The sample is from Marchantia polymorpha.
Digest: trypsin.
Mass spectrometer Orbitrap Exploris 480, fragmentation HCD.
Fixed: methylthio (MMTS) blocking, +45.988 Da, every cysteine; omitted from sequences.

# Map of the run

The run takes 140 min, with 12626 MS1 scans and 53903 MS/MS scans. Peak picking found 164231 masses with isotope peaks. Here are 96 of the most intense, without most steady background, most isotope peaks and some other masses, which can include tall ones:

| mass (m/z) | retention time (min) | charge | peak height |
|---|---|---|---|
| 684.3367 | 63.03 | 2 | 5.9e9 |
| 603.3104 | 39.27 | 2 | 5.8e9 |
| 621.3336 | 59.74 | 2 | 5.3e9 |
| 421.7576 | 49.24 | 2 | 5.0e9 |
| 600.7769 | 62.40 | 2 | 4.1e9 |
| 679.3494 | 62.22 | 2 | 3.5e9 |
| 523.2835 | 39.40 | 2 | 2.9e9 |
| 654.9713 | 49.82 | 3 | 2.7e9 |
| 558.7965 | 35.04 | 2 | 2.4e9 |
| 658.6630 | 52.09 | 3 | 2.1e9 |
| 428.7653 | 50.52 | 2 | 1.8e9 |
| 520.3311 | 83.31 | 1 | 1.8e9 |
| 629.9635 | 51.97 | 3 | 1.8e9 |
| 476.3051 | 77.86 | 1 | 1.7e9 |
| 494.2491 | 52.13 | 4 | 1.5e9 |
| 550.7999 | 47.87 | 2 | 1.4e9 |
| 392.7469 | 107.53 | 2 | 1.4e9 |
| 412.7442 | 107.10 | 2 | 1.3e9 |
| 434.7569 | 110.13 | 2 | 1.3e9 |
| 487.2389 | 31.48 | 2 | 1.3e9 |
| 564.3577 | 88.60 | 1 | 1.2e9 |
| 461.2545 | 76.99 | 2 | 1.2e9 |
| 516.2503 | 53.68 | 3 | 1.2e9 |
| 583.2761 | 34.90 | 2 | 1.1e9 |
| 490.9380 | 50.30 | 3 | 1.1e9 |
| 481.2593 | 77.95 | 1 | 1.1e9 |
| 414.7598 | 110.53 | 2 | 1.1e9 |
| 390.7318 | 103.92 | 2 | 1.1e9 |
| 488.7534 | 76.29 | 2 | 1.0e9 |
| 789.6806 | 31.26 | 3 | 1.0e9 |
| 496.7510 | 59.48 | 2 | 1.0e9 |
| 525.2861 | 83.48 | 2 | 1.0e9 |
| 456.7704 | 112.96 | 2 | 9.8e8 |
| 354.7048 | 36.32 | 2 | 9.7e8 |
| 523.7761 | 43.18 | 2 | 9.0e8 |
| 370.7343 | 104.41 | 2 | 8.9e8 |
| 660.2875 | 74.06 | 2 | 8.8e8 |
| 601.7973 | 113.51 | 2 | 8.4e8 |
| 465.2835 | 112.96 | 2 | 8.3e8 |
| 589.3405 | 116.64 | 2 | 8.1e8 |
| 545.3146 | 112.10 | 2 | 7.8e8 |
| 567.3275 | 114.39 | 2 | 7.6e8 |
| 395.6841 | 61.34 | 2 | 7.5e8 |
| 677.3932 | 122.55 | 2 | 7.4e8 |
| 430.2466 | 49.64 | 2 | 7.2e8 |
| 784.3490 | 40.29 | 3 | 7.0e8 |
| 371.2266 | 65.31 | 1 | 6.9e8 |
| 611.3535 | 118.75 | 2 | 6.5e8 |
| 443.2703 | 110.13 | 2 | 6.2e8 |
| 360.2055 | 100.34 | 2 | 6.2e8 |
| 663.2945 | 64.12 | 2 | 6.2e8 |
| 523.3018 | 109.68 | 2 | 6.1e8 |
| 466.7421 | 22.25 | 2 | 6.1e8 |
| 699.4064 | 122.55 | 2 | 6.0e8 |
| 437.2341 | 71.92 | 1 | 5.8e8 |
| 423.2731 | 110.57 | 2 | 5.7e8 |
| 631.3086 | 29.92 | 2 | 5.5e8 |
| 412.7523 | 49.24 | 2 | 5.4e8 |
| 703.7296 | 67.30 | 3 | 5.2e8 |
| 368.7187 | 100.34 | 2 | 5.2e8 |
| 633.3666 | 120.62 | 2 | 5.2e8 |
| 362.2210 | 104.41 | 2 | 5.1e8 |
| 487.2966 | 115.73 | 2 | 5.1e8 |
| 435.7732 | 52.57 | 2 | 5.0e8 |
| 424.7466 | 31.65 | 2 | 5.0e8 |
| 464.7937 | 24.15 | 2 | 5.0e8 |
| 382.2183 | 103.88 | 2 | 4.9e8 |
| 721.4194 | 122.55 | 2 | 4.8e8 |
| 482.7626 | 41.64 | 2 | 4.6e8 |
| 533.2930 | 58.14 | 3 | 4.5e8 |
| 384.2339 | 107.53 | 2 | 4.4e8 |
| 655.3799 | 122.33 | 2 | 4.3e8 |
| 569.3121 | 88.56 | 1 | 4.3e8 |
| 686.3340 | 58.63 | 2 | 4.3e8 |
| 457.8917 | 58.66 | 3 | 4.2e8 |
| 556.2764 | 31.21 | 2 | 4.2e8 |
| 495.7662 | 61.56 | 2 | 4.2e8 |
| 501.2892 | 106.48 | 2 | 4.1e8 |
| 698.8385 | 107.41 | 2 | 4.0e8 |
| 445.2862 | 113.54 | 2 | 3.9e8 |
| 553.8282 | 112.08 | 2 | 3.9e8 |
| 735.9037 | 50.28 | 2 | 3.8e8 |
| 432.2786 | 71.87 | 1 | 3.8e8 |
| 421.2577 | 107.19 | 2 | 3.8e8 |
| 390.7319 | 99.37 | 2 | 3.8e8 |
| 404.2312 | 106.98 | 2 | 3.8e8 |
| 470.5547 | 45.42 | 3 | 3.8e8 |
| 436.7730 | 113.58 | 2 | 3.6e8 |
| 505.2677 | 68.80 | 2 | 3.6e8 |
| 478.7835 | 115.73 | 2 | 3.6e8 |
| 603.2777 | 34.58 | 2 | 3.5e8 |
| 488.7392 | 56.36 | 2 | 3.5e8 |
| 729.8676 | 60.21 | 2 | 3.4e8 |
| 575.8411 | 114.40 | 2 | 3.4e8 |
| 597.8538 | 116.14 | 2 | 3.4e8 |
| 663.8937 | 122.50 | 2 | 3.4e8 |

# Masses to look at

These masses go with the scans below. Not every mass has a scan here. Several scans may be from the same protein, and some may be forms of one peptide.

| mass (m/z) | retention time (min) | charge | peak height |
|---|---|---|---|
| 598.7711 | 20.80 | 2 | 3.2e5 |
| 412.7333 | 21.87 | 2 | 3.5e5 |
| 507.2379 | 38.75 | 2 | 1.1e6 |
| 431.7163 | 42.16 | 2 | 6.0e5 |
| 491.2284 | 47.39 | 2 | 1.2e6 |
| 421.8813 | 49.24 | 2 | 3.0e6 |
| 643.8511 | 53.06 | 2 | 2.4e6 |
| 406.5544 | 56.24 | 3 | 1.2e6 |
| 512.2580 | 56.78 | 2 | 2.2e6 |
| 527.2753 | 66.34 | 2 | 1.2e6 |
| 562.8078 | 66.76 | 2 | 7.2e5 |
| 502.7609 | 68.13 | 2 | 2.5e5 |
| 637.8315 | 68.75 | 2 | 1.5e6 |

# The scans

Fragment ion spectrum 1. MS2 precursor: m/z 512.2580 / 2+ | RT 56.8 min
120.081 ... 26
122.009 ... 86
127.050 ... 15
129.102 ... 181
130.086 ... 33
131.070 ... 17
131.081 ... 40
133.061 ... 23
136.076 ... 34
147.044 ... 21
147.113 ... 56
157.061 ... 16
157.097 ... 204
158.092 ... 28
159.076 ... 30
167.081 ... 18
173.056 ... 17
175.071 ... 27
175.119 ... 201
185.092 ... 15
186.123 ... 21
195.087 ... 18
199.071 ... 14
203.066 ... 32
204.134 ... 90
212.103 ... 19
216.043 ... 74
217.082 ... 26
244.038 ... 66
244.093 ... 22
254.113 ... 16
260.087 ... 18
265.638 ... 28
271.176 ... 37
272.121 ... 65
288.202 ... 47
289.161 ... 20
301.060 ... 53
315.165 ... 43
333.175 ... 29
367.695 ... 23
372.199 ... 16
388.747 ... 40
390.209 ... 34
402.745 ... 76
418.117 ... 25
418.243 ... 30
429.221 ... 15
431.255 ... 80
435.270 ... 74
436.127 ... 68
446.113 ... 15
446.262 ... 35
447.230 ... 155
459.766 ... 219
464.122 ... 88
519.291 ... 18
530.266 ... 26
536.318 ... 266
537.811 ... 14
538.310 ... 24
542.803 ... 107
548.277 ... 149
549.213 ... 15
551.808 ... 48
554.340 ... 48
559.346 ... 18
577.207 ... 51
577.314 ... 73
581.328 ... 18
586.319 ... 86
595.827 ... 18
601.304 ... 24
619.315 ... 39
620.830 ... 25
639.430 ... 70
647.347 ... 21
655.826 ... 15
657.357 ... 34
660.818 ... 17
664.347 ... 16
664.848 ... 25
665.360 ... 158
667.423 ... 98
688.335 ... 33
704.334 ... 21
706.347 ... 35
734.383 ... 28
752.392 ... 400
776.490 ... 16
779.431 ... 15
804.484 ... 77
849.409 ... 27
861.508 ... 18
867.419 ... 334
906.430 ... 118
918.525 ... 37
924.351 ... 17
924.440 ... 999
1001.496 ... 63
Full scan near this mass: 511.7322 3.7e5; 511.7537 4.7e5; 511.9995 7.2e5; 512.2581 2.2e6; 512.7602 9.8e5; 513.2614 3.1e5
Putative peptide: VGDSETFLR [99%]
Protein: Uncharacterized protein (AXG93_2145s1290, A0A176VYH4)
Assignments:
  924.440 y8+
  752.392 y6+
  867.419 y7+
  536.318 y4+
  157.097 b2+
  175.119 y1+
  129.102 a2+
  665.360 y5+
  906.430 y8-H2O+
  435.270 y3+
  272.121 b3+
  288.202 y2+
  271.176 y2-NH3+
  203.066 DS internal
  418.243 y3-NH3+
  734.383 y6-H2O+
  158.092 y1-NH3+
  175.071 DS-CO internal
  217.082 SE internal
  120.081 F immonium
  367.695 y6-H2O++
  647.347 y5-H2O+
  519.291 y4-NH3+
  260.087 GDS internal
  173.056 GD internal
  254.113 b3-H2O+
  199.071 SE-H2O internal
Apparently also in the isolation window: RVLGQLHGGPSSCSATGTNR (4+), giving y2+ 289.161, y3+ 390.209, y4+ 447.230, y5+ 548.277, b5+ 554.340, y6+ 619.315, b6+ 667.423, y7+ 706.347, b7+ 804.484, b8+ 861.508, b9+ 918.525

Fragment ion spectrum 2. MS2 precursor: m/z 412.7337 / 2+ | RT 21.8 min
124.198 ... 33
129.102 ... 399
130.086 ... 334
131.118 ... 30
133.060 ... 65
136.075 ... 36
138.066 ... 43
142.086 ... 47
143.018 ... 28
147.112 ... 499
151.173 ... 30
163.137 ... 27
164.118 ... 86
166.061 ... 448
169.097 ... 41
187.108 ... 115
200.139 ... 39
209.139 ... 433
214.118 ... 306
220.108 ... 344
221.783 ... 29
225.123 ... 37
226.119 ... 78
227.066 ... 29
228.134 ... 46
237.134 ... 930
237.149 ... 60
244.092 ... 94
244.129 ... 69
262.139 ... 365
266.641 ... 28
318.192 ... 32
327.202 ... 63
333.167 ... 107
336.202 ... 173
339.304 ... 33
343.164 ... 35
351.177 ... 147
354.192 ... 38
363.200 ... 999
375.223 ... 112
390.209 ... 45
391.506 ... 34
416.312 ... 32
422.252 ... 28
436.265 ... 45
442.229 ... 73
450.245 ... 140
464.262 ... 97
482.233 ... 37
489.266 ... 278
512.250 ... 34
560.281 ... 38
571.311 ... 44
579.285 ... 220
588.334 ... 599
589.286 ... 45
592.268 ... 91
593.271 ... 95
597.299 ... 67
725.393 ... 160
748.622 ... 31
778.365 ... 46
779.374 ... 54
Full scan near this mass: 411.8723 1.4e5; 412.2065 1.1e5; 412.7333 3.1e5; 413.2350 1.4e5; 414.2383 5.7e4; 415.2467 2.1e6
Putative peptide: VHVNIDK [99%]
Protein: START domain-containing protein (AXG93_1154s1830, A0A176WRH8)
Assignments:
  363.200 y6++
  237.134 b2+
  588.334 y5+
  147.112 y1+
  209.139 a2+
  129.102 y1-H2O+
  262.139 y2+
  130.086 y1-NH3+
  214.118 VN internal
  489.266 y4+
  336.202 b3+
  725.393 y6+
  351.177 HVN internal
  450.245 b4+
  375.223 y3+
  464.262 HVNI internal
  442.229 VNID internal
  244.129 y2-H2O+
  327.202 VNI internal
  228.134 NI internal
  571.311 y5-NH3+
  200.139 NI-CO internal
  354.192 y6-H2O++
  343.164 NID internal
  318.192 b3-H2O+
  422.252 a4+

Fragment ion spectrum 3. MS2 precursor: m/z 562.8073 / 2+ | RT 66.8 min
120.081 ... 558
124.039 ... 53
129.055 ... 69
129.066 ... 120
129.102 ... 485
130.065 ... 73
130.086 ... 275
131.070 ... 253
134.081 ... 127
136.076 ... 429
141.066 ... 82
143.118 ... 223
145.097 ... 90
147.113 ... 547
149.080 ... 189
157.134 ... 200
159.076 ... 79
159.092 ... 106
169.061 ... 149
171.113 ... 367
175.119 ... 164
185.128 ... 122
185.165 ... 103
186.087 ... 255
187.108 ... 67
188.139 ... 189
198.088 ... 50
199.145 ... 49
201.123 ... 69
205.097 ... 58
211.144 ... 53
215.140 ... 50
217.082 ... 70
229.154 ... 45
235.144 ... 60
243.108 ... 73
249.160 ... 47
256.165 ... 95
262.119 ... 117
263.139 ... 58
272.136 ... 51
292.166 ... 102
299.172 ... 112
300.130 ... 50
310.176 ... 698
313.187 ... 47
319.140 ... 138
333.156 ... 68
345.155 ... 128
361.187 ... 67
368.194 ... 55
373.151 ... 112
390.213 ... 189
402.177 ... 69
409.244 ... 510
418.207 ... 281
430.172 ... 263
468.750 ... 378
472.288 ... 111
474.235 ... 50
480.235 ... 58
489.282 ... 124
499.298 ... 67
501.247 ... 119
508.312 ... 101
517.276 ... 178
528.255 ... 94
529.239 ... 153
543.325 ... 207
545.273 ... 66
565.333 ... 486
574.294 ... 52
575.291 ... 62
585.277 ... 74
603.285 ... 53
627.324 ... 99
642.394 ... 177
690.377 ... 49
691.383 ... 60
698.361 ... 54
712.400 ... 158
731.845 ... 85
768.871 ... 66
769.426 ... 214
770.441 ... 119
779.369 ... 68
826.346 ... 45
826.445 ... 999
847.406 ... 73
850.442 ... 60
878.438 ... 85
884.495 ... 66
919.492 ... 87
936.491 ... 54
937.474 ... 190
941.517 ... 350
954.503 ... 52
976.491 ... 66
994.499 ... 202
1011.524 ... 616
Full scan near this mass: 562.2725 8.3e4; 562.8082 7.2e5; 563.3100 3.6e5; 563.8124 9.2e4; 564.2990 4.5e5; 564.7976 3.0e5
Putative peptide: LGQGGFGVVYK [99%]
Protein: non-specific serine/threonine protein kinase (AXG93_1762s1190, A0A176W9D5)
Assignments:
  826.445 y8+
  310.176 y2+
  1011.524 y10+
  120.081 F immonium
  147.113 y1+
  409.244 y3+
  565.333 y5+
  129.102 y1-H2O+
  136.076 Y immonium
  171.113 b2+
  130.086 y1-NH3+
  186.087 GQ internal
  143.118 a2+
  769.426 y7+
  994.499 y10-NH3+
  937.474 y9-NH3+
  712.400 y6+
  319.140 GGFG internal
  262.119 GGF internal
  299.172 b3+
  292.166 y2-H2O+
  508.312 y4+
  256.165 GVV internal
  243.108 GQG internal
  361.187 GFGV internal
  235.144 VY-CO internal
  205.097 GF internal
  263.139 VY internal
  698.361 b8-H2O+
  954.503 y9+
  300.130 GQGG internal
  199.145 VV internal

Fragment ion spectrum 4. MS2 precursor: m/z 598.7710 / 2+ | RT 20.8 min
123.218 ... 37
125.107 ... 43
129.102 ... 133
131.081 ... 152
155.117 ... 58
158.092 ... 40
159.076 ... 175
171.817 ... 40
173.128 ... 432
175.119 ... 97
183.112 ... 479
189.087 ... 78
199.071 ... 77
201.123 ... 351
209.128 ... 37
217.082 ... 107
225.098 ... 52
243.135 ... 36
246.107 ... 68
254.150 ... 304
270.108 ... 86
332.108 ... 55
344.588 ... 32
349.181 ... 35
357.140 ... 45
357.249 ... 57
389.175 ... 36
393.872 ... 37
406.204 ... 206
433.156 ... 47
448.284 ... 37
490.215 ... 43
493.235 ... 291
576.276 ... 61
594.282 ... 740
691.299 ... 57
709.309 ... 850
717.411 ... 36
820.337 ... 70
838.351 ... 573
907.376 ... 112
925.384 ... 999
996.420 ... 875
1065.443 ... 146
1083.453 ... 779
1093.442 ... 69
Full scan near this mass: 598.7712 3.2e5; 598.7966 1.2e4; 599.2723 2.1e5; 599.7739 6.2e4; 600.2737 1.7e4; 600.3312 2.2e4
Putative peptide: LSASEDTSGSSR [99%]
Protein: START domain-containing protein (AXG93_1154s1830, A0A176WRH8)
Assignments:
  925.384 y9+
  996.420 y10+
  709.309 y7+
  1083.453 y11+
  594.282 y6+
  838.351 y8+
  183.112 b2-H2O+
  173.128 a2+
  201.123 b2+
  254.150 b3-H2O+
  493.235 y5+
  406.204 y4+
  159.076 SA internal
  131.081 SA-CO internal
  1065.443 y11-H2O+
  907.376 y9-H2O+
  217.082 SE internal
  175.119 y1+
  189.087 TS internal
  199.071 SE-H2O internal
  820.337 y8-H2O+
  246.107 SAS internal
  576.276 y6-H2O+
  691.299 y7-H2O+
  332.108 SED internal
  433.156 SEDT internal
  158.092 y1-NH3+
  389.175 y4-NH3+
  349.181 y3+

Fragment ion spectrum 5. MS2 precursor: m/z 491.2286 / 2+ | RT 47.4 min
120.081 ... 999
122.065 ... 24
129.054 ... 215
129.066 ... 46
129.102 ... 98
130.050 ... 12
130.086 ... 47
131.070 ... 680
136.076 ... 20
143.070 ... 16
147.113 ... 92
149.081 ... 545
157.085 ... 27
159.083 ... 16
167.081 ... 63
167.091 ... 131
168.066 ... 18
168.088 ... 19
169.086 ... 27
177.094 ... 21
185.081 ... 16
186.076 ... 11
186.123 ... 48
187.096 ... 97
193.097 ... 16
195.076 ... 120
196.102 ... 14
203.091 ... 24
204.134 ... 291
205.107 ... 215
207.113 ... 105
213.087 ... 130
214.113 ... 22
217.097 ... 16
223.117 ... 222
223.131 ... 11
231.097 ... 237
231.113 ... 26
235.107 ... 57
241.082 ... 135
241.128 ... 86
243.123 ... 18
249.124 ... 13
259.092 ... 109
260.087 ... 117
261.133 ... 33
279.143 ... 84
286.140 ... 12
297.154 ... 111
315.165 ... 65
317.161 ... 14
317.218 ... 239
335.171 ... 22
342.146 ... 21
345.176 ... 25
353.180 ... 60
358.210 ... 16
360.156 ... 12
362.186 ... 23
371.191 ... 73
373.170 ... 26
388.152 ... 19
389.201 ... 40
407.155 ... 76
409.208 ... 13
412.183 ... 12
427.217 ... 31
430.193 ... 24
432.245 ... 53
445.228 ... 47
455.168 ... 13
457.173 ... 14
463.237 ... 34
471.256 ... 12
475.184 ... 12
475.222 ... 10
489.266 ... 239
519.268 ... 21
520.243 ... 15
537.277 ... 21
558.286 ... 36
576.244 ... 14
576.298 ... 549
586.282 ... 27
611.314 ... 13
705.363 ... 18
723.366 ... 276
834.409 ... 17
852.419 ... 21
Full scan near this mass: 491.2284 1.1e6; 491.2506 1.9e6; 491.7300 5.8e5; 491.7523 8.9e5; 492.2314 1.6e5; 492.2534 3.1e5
Putative peptide: EEFSGDLGK [99%]
Protein: non-specific serine/threonine protein kinase (AXG93_1762s1190, A0A176W9D5)
Assignments:
  120.081 F immonium
  576.298 y6+
  204.134 y2+
  723.366 y7+
  489.266 y5+
  317.218 y3+
  231.097 a2+
  241.082 b2-H2O+
  260.087 SGD internal
  259.092 b2+
  207.113 FS-CO internal
  129.102 y1-H2O+
  147.113 y1+
  407.155 FSGD internal
  353.180 y7-H2O++
  235.107 FS internal
  432.245 y4+
  186.123 y2-H2O+
  130.086 y1-NH3+
  558.286 y6-H2O+
  373.170 SGDL internal
  362.186 y7++
  388.152 b3-H2O+
  217.097 FS-H2O internal
  475.184 b4-H2O+
  471.256 y5-H2O+
  286.140 GDL internal

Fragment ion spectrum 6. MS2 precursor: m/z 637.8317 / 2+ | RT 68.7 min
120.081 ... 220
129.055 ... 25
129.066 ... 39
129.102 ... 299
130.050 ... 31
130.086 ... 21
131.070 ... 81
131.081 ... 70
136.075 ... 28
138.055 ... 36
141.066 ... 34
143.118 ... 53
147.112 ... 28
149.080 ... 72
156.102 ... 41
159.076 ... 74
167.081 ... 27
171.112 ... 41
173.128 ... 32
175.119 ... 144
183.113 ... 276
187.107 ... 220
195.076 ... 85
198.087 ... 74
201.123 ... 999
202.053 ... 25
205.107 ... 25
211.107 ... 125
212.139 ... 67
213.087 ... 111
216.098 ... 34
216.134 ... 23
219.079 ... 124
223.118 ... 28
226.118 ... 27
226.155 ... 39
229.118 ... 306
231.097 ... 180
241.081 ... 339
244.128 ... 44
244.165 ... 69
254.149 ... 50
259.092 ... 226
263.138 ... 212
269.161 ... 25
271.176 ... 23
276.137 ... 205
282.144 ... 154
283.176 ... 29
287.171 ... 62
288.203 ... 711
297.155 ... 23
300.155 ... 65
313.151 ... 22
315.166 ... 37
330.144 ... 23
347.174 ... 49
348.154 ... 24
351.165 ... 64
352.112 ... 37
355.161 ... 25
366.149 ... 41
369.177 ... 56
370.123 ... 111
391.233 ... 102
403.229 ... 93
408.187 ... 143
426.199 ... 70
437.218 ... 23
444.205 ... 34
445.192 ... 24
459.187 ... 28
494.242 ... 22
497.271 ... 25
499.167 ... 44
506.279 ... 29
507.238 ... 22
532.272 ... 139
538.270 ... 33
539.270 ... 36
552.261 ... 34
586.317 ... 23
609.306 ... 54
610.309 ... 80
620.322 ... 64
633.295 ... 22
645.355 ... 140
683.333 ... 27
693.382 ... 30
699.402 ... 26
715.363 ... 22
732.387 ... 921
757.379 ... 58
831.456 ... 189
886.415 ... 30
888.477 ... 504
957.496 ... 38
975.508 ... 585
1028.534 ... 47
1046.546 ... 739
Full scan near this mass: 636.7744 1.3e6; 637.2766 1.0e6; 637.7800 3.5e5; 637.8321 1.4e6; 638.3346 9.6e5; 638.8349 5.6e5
Putative peptide: EVASGVSIEDIR [99%]
Protein: Uncharacterized protein (AXG93_2982s1090, A0A176VXQ0)
Assignments:
  201.123 a2+
  732.387 y6+
  1046.546 y10+
  288.203 y2+
  975.508 y9+
  888.477 y8+
  229.118 b2+
  187.107 VS internal
  831.456 y7+
  282.144 b3-H2O+
  175.119 y1+
  645.355 y5+
  532.272 y4+
  211.107 b2-H2O+
  403.229 y3+
  159.076 AS internal
  198.087 ASG-H2O internal
  131.081 AS-CO internal
  426.199 b5-H2O+
  300.155 b3+
  369.177 b4-H2O+
  143.118 VA-CO internal
  1028.534 y10-H2O+
  244.128 SGV internal
  171.112 VA internal
  957.496 y9-H2O+
  315.166 VASG internal
  216.098 ASG internal
  444.205 b5+
  141.066 AS-H2O internal
  226.118 SGV-H2O internal
  445.192 SIED internal
  271.176 y2-NH3+
  715.363 y6-NH3+

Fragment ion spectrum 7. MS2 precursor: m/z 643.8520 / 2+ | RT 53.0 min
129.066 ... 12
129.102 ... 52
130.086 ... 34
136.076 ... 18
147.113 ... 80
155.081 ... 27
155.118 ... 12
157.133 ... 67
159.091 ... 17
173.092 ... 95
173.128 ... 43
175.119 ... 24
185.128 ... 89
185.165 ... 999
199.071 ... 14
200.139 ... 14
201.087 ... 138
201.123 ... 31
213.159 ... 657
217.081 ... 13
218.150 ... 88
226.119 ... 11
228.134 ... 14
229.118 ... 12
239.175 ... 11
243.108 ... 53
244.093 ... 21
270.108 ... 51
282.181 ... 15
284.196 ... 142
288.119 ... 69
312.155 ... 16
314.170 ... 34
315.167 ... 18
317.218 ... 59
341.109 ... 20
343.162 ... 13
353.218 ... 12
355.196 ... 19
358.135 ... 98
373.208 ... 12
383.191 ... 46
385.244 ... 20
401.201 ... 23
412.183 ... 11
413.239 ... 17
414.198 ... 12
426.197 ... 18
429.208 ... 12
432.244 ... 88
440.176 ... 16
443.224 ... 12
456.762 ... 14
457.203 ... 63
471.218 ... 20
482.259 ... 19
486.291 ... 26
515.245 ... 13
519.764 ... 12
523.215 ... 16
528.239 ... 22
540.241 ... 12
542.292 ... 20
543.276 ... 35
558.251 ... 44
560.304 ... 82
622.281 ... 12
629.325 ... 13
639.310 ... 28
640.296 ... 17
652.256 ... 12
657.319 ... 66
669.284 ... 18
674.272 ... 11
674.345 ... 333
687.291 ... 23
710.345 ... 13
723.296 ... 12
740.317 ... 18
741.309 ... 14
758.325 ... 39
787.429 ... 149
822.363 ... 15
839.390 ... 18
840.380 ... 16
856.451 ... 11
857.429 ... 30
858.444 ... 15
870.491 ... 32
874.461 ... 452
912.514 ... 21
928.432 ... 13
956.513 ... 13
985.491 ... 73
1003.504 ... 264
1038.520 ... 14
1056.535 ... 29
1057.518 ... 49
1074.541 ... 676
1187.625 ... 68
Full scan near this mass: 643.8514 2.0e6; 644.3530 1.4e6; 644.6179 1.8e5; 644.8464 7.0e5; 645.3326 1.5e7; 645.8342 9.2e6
Putative peptide: VLAESINQDVAK [99%]
Protein: Uncharacterized protein (AXG93_2982s1090, A0A176VXQ0)
Assignments:
  185.165 a2+
  1074.541 y10+
  213.159 b2+
  874.461 y8+
  674.345 y6+
  1003.504 y9+
  787.429 y7+
  284.196 b3+
  201.087 AE internal
  358.135 NQD internal
  173.092 AE-CO internal
  185.128 LA internal
  432.244 y4+
  218.150 y2+
  560.304 y5+
  147.113 y1+
  985.491 y9-H2O+
  288.119 AES internal
  1187.625 y11+
  157.133 LA-CO internal
  657.319 y6-NH3+
  457.203 NQDV internal
  317.218 y3+
  243.108 NQ internal
  129.102 y1-H2O+
  270.108 AES-H2O internal
  1057.518 y10-NH3+
  543.276 y5-NH3+
  130.086 y1-NH3+
  314.170 LAE internal
  201.123 y2-NH3+
  857.429 y8-NH3+
  1056.535 y10-H2O+
  401.201 LAES internal
  244.093 QD internal
  385.244 a4+
  542.292 y5-H2O+
  471.218 INQD internal
  482.259 b5-H2O+
  315.167 SIN internal
  413.239 b4+
  199.071 ES-H2O internal
  228.134 IN internal
  200.139 y2-H2O+
  217.081 ES internal
  343.162 QDV internal
  414.198 QDVA internal
  443.224 SINQ internal
  856.451 y8-H2O+

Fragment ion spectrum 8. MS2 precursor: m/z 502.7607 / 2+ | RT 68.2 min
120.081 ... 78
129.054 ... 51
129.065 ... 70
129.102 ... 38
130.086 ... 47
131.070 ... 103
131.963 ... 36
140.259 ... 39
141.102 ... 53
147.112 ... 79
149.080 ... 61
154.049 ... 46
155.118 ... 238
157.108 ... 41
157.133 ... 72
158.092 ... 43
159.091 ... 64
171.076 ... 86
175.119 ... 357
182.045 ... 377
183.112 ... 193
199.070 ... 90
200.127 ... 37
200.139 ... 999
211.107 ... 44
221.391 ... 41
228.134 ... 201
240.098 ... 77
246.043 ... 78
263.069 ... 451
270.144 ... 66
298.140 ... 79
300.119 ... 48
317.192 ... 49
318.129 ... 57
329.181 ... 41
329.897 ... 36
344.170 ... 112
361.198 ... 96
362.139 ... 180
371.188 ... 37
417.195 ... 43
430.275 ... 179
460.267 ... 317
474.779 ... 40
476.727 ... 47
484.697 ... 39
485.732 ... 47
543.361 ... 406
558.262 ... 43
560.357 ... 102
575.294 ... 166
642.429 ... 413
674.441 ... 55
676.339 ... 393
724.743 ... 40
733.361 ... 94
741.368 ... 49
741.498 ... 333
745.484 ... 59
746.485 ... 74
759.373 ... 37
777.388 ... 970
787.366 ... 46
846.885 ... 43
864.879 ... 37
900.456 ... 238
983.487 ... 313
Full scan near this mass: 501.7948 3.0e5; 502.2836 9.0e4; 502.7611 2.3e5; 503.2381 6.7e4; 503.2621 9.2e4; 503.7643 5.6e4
Putative peptide: NLTTDVWR [99%]
Protein: Peptidase M16 N-terminal domain-containing protein (AXG93_786s1010, A0A176WJH7)
Assignments:
  200.139 a2+
  777.388 y6+
  676.339 y5+
  175.119 y1+
  460.267 y3+
  228.134 b2+
  575.294 y4+
  344.170 y2-NH3+
  361.198 y2+
  159.091 W immonium
  318.129 TTD internal
  300.119 TTD-H2O internal
  211.107 b2-NH3+
  417.195 TTDV internal
  558.262 y4-NH3+
  158.092 y1-NH3+
  329.181 b3+
  157.108 y1-H2O+
  759.373 y6-H2O+

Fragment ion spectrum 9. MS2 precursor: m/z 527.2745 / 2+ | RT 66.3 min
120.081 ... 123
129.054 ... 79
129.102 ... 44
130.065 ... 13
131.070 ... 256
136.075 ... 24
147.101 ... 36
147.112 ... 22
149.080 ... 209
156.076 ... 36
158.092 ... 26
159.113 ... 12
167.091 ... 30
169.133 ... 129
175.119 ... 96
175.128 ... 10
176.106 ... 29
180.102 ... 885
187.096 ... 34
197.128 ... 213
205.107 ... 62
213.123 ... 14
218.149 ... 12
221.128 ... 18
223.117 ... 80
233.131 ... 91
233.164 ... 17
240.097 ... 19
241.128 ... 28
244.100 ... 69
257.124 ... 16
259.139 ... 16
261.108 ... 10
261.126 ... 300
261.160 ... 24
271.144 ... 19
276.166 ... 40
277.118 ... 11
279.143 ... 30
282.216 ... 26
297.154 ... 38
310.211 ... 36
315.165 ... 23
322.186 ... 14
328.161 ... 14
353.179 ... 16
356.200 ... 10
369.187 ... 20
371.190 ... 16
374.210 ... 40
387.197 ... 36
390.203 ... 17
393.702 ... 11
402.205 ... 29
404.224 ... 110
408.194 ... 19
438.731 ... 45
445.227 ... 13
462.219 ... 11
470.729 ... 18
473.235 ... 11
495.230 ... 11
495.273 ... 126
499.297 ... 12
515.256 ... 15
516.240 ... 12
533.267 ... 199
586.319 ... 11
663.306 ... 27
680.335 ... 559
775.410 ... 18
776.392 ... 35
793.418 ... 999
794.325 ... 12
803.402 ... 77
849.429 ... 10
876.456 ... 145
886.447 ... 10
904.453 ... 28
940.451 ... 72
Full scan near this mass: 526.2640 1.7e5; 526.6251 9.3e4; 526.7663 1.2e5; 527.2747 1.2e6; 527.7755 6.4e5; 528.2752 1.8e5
Putative peptide: LM[Oxidation]LFEQTR [99%]
Protein: Mitochondrial import receptor subunit TOM20 (AXG93_154s1690, A0A176VL76)
Assignments:
  793.418 y6+
  680.335 y5+
  261.126 b2+
  197.128 b2-CH4SO+
  533.267 y4+
  876.456 y7-CH4SO+
  495.273 precursor-CH4SO++
  120.081 F immonium
  404.224 y3+
  175.119 y1+
  233.131 a2+
  940.451 y7+
  438.731 y7-CH4SO++
  276.166 y2+
  374.210 b3+
  387.197 y3-NH3+
  310.211 b3-CH4SO+
  776.392 y6-NH3+
  663.306 y5-NH3+
  158.092 y1-NH3+
  261.160 LF internal
  408.194 M[Oxidation]LF internal
  470.729 y7++
  775.410 y6-H2O+
  233.164 LF-CO internal
  390.203 LFE internal
  259.139 y2-NH3+
  515.256 y4-H2O+
  516.240 y4-NH3+
  277.118 FE internal
  462.219 y7-NH3++
  586.319 b5-CH4SO+
  356.200 b3-H2O+

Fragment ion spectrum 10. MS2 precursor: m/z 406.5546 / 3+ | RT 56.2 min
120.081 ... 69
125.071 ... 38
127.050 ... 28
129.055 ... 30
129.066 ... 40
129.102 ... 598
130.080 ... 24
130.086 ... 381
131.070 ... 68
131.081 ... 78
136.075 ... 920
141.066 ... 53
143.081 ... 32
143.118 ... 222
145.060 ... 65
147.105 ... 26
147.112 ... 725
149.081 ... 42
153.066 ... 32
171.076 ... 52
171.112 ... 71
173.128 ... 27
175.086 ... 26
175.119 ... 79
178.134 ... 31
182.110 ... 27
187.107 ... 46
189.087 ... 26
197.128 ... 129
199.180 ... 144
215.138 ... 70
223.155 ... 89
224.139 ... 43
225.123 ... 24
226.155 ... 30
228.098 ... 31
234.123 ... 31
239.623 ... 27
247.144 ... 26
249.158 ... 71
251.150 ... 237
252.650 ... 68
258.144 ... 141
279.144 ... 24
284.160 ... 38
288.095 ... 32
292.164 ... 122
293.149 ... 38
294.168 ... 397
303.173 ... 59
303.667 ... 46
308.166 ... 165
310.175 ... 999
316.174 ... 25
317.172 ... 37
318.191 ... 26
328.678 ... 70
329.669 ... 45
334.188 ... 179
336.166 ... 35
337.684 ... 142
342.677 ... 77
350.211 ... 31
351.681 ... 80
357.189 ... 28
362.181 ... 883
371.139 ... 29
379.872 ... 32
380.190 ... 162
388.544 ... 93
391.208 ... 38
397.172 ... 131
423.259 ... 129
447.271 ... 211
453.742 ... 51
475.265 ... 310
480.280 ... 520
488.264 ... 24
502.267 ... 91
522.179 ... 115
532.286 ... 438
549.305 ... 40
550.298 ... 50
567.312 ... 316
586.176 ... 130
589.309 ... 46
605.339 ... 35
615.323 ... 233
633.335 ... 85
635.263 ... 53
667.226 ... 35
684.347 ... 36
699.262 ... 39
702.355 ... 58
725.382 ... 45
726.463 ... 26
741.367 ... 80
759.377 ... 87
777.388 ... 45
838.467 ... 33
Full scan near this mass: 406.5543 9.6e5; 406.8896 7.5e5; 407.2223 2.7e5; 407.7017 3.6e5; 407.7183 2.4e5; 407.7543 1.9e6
Putative peptide: ELHLGTSGIYK [99%]
Protein: non-specific serine/threonine protein kinase (AXG93_1762s1190, A0A176W9D5)
Assignments:
  310.175 y2+
  136.075 Y immonium
  362.181 b3-H2O+
  147.112 y1+
  129.102 y1-H2O+
  480.280 y4+
  532.286 b5-H2O+
  130.086 y1-NH3+
  567.312 y5+
  475.265 b4-H2O+
  251.150 LH internal
  143.118 LG-CO internal
  380.190 b3+
  258.144 SGI internal
  423.259 y3+
  292.164 y2-H2O+
  223.155 LH-CO internal
  633.335 b6-H2O+
  171.112 LG internal
  215.138 a2+
  145.060 SG internal
  171.076 TS-H2O internal
  550.298 b5+
  725.382 y7+
  777.388 b8-H2O+
  549.305 y5-H2O+
  293.149 y2-NH3+
  284.160 y5++
  317.172 b6-H2O++
  838.467 y8+
  127.050 SG-H2O internal
  247.144 b4++
  189.087 TS internal
  488.264 y9++
  225.123 b2-H2O+

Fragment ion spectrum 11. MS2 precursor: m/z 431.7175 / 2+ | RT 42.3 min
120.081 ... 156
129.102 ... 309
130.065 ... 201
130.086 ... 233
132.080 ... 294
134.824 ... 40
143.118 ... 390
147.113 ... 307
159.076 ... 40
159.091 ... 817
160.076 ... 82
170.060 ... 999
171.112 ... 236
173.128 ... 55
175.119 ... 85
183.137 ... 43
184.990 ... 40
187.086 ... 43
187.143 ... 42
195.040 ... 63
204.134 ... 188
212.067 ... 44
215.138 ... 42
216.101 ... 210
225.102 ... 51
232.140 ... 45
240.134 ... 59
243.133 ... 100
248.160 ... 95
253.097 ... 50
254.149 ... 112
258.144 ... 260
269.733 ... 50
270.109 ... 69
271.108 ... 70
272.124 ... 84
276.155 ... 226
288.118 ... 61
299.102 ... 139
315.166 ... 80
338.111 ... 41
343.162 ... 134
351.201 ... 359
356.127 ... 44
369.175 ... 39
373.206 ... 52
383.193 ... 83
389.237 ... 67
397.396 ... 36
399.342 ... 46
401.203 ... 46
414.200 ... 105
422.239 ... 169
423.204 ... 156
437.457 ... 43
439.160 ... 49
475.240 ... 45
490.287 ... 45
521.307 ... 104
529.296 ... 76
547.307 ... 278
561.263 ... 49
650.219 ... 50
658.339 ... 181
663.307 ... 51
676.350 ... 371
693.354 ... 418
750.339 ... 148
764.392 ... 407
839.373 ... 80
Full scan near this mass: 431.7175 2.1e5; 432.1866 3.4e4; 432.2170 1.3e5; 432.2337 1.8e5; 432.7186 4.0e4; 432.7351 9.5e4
Putative peptide: WEGTLEK [98%]
Protein: non-specific serine/threonine protein kinase (AXG93_1762s1190, A0A176W9D5)
Assignments:
  159.091 W immonium
  676.350 y6+
  129.102 y1-H2O+
  147.113 y1+
  547.307 y5+
  258.144 y2-H2O+
  130.086 y1-NH3+
  276.155 y2+
  658.339 y6-H2O+
  423.204 precursor-NH3++
  529.296 y5-H2O+
  270.109 EGT-H2O internal
  389.237 y3+
  288.118 EGT internal
  401.203 EGTL internal
  490.287 y4+
Apparently also in the isolation window: VAGDVAFGK (2+), giving b2+ 171.112, y2+ 204.134, b4+ 343.162, y3+ 351.201, y4+ 422.239, y5+ 521.307, y7+ 693.354, y8+ 764.392

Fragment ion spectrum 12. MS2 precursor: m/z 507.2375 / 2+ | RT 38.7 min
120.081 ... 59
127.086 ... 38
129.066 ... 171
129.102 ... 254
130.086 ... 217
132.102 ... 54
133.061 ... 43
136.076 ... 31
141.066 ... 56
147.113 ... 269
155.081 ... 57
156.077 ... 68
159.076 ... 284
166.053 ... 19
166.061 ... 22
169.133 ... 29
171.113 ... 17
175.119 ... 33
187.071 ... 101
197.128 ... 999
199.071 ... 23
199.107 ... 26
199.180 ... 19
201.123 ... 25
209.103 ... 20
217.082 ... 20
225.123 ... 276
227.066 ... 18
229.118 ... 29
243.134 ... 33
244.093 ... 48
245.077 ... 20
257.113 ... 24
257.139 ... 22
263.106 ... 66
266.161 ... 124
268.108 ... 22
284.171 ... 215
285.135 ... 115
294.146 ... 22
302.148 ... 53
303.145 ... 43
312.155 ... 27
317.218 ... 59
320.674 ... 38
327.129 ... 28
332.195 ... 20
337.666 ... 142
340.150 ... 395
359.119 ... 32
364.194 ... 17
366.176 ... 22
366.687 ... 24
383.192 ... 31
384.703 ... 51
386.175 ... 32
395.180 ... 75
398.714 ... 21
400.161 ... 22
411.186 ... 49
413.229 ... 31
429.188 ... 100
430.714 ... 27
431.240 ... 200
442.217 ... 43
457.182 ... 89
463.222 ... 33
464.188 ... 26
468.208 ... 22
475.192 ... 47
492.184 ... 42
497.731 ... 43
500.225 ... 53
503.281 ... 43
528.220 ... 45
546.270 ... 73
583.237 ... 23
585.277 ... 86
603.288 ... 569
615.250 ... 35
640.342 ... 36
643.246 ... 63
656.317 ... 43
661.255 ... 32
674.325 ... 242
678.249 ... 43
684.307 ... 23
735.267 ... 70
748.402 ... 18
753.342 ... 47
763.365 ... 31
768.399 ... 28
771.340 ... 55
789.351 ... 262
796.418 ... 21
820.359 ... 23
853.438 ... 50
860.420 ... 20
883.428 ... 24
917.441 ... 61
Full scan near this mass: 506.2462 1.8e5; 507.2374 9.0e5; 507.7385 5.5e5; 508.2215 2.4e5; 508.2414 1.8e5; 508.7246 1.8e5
Putative peptide: E[Dehydrated]IDAGDFHK [55%] / EID[Dehydrated]AGDFHK [30%]
Protein: Uncharacterized protein (AXG93_2982s1090, A0A176VXQ0)
Assignments for the leading candidate:
  197.128 a2+
  603.288 y5+
  340.150 b3+
  159.076 DA-CO internal
  225.123 b2+
  147.113 y1+
  789.351 y7+
  129.102 y1-H2O+
  674.325 y6+
  130.086 y1-NH3+
  284.171 y2+
  431.240 y3+
  129.066 AG internal
  337.666 y6++
  266.161 y2-H2O+
  285.135 FH internal
  187.071 DA internal
  457.182 GDFH internal
  585.277 y5-H2O+
  395.180 y7++
  546.270 y4+
  120.081 F immonium
  771.340 y7-H2O+
  302.148 y5++
  411.186 b4+
  244.093 DAG internal
  656.317 y6-H2O+
  359.119 DAGD internal
  386.175 y7-H2O++
  413.229 y3-H2O+
  383.192 a4+
  229.118 ID internal
  312.155 a3+
  201.123 ID-CO internal
  583.237 b6+
  400.161 DFH internal
  468.208 b5+
  257.139 FH-CO internal

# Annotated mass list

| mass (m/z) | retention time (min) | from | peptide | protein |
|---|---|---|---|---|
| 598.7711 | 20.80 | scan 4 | LSASEDTSGSSR | START domain-containing protein (A0A176WRH8) |
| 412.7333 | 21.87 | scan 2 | VHVNIDK | START domain-containing protein (A0A176WRH8) |
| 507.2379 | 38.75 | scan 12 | E[Dehydrated]IDAGDFHK (site uncertain) | Uncharacterized protein (A0A176VXQ0) |
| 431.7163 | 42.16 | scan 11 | WEGTLEK | non-specific serine/threonine protein kinase (A0A176W9D5) |
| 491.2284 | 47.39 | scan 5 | EEFSGDLGK | non-specific serine/threonine protein kinase (A0A176W9D5) |
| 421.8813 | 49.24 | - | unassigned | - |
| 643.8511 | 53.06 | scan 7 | VLAESINQDVAK | Uncharacterized protein (A0A176VXQ0) |
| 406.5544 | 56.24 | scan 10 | ELHLGTSGIYK | non-specific serine/threonine protein kinase (A0A176W9D5) |
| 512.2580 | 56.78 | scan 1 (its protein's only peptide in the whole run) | VGDSETFLR | Uncharacterized protein (A0A176VYH4) (rests on one peptide) |
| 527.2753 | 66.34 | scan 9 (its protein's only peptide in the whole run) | LM[Oxidation]LFEQTR | Mitochondrial import receptor subunit TOM20 (A0A176VL76) (rests on one peptide) |
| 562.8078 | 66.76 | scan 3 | LGQGGFGVVYK | non-specific serine/threonine protein kinase (A0A176W9D5) |
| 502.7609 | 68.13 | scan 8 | NLTTDVWR | Peptidase M16 N-terminal domain-containing protein (A0A176WJH7) |
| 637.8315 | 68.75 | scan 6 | EVASGVSIEDIR | Uncharacterized protein (A0A176VXQ0) |

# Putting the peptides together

- Scans 2 and 4: 2 peptides of START domain-containing protein (AXG93_1154s1830, A0A176WRH8). These scans cover residues 88-99 and 520-526 of its 711 residues.
- Scans 3, 5, 10 and 11: 4 peptides of non-specific serine/threonine protein kinase (AXG93_1762s1190, A0A176W9D5). These scans cover residues 92-102, 312-318, 517-527 and 680-688 of its 1005 residues.
- Scans 6, 7 and 12: 3 peptides of Uncharacterized protein (AXG93_2982s1090, A0A176VXQ0). These scans cover residues 316-327, 1189-1200 and 1208-1216 of its 1461 residues.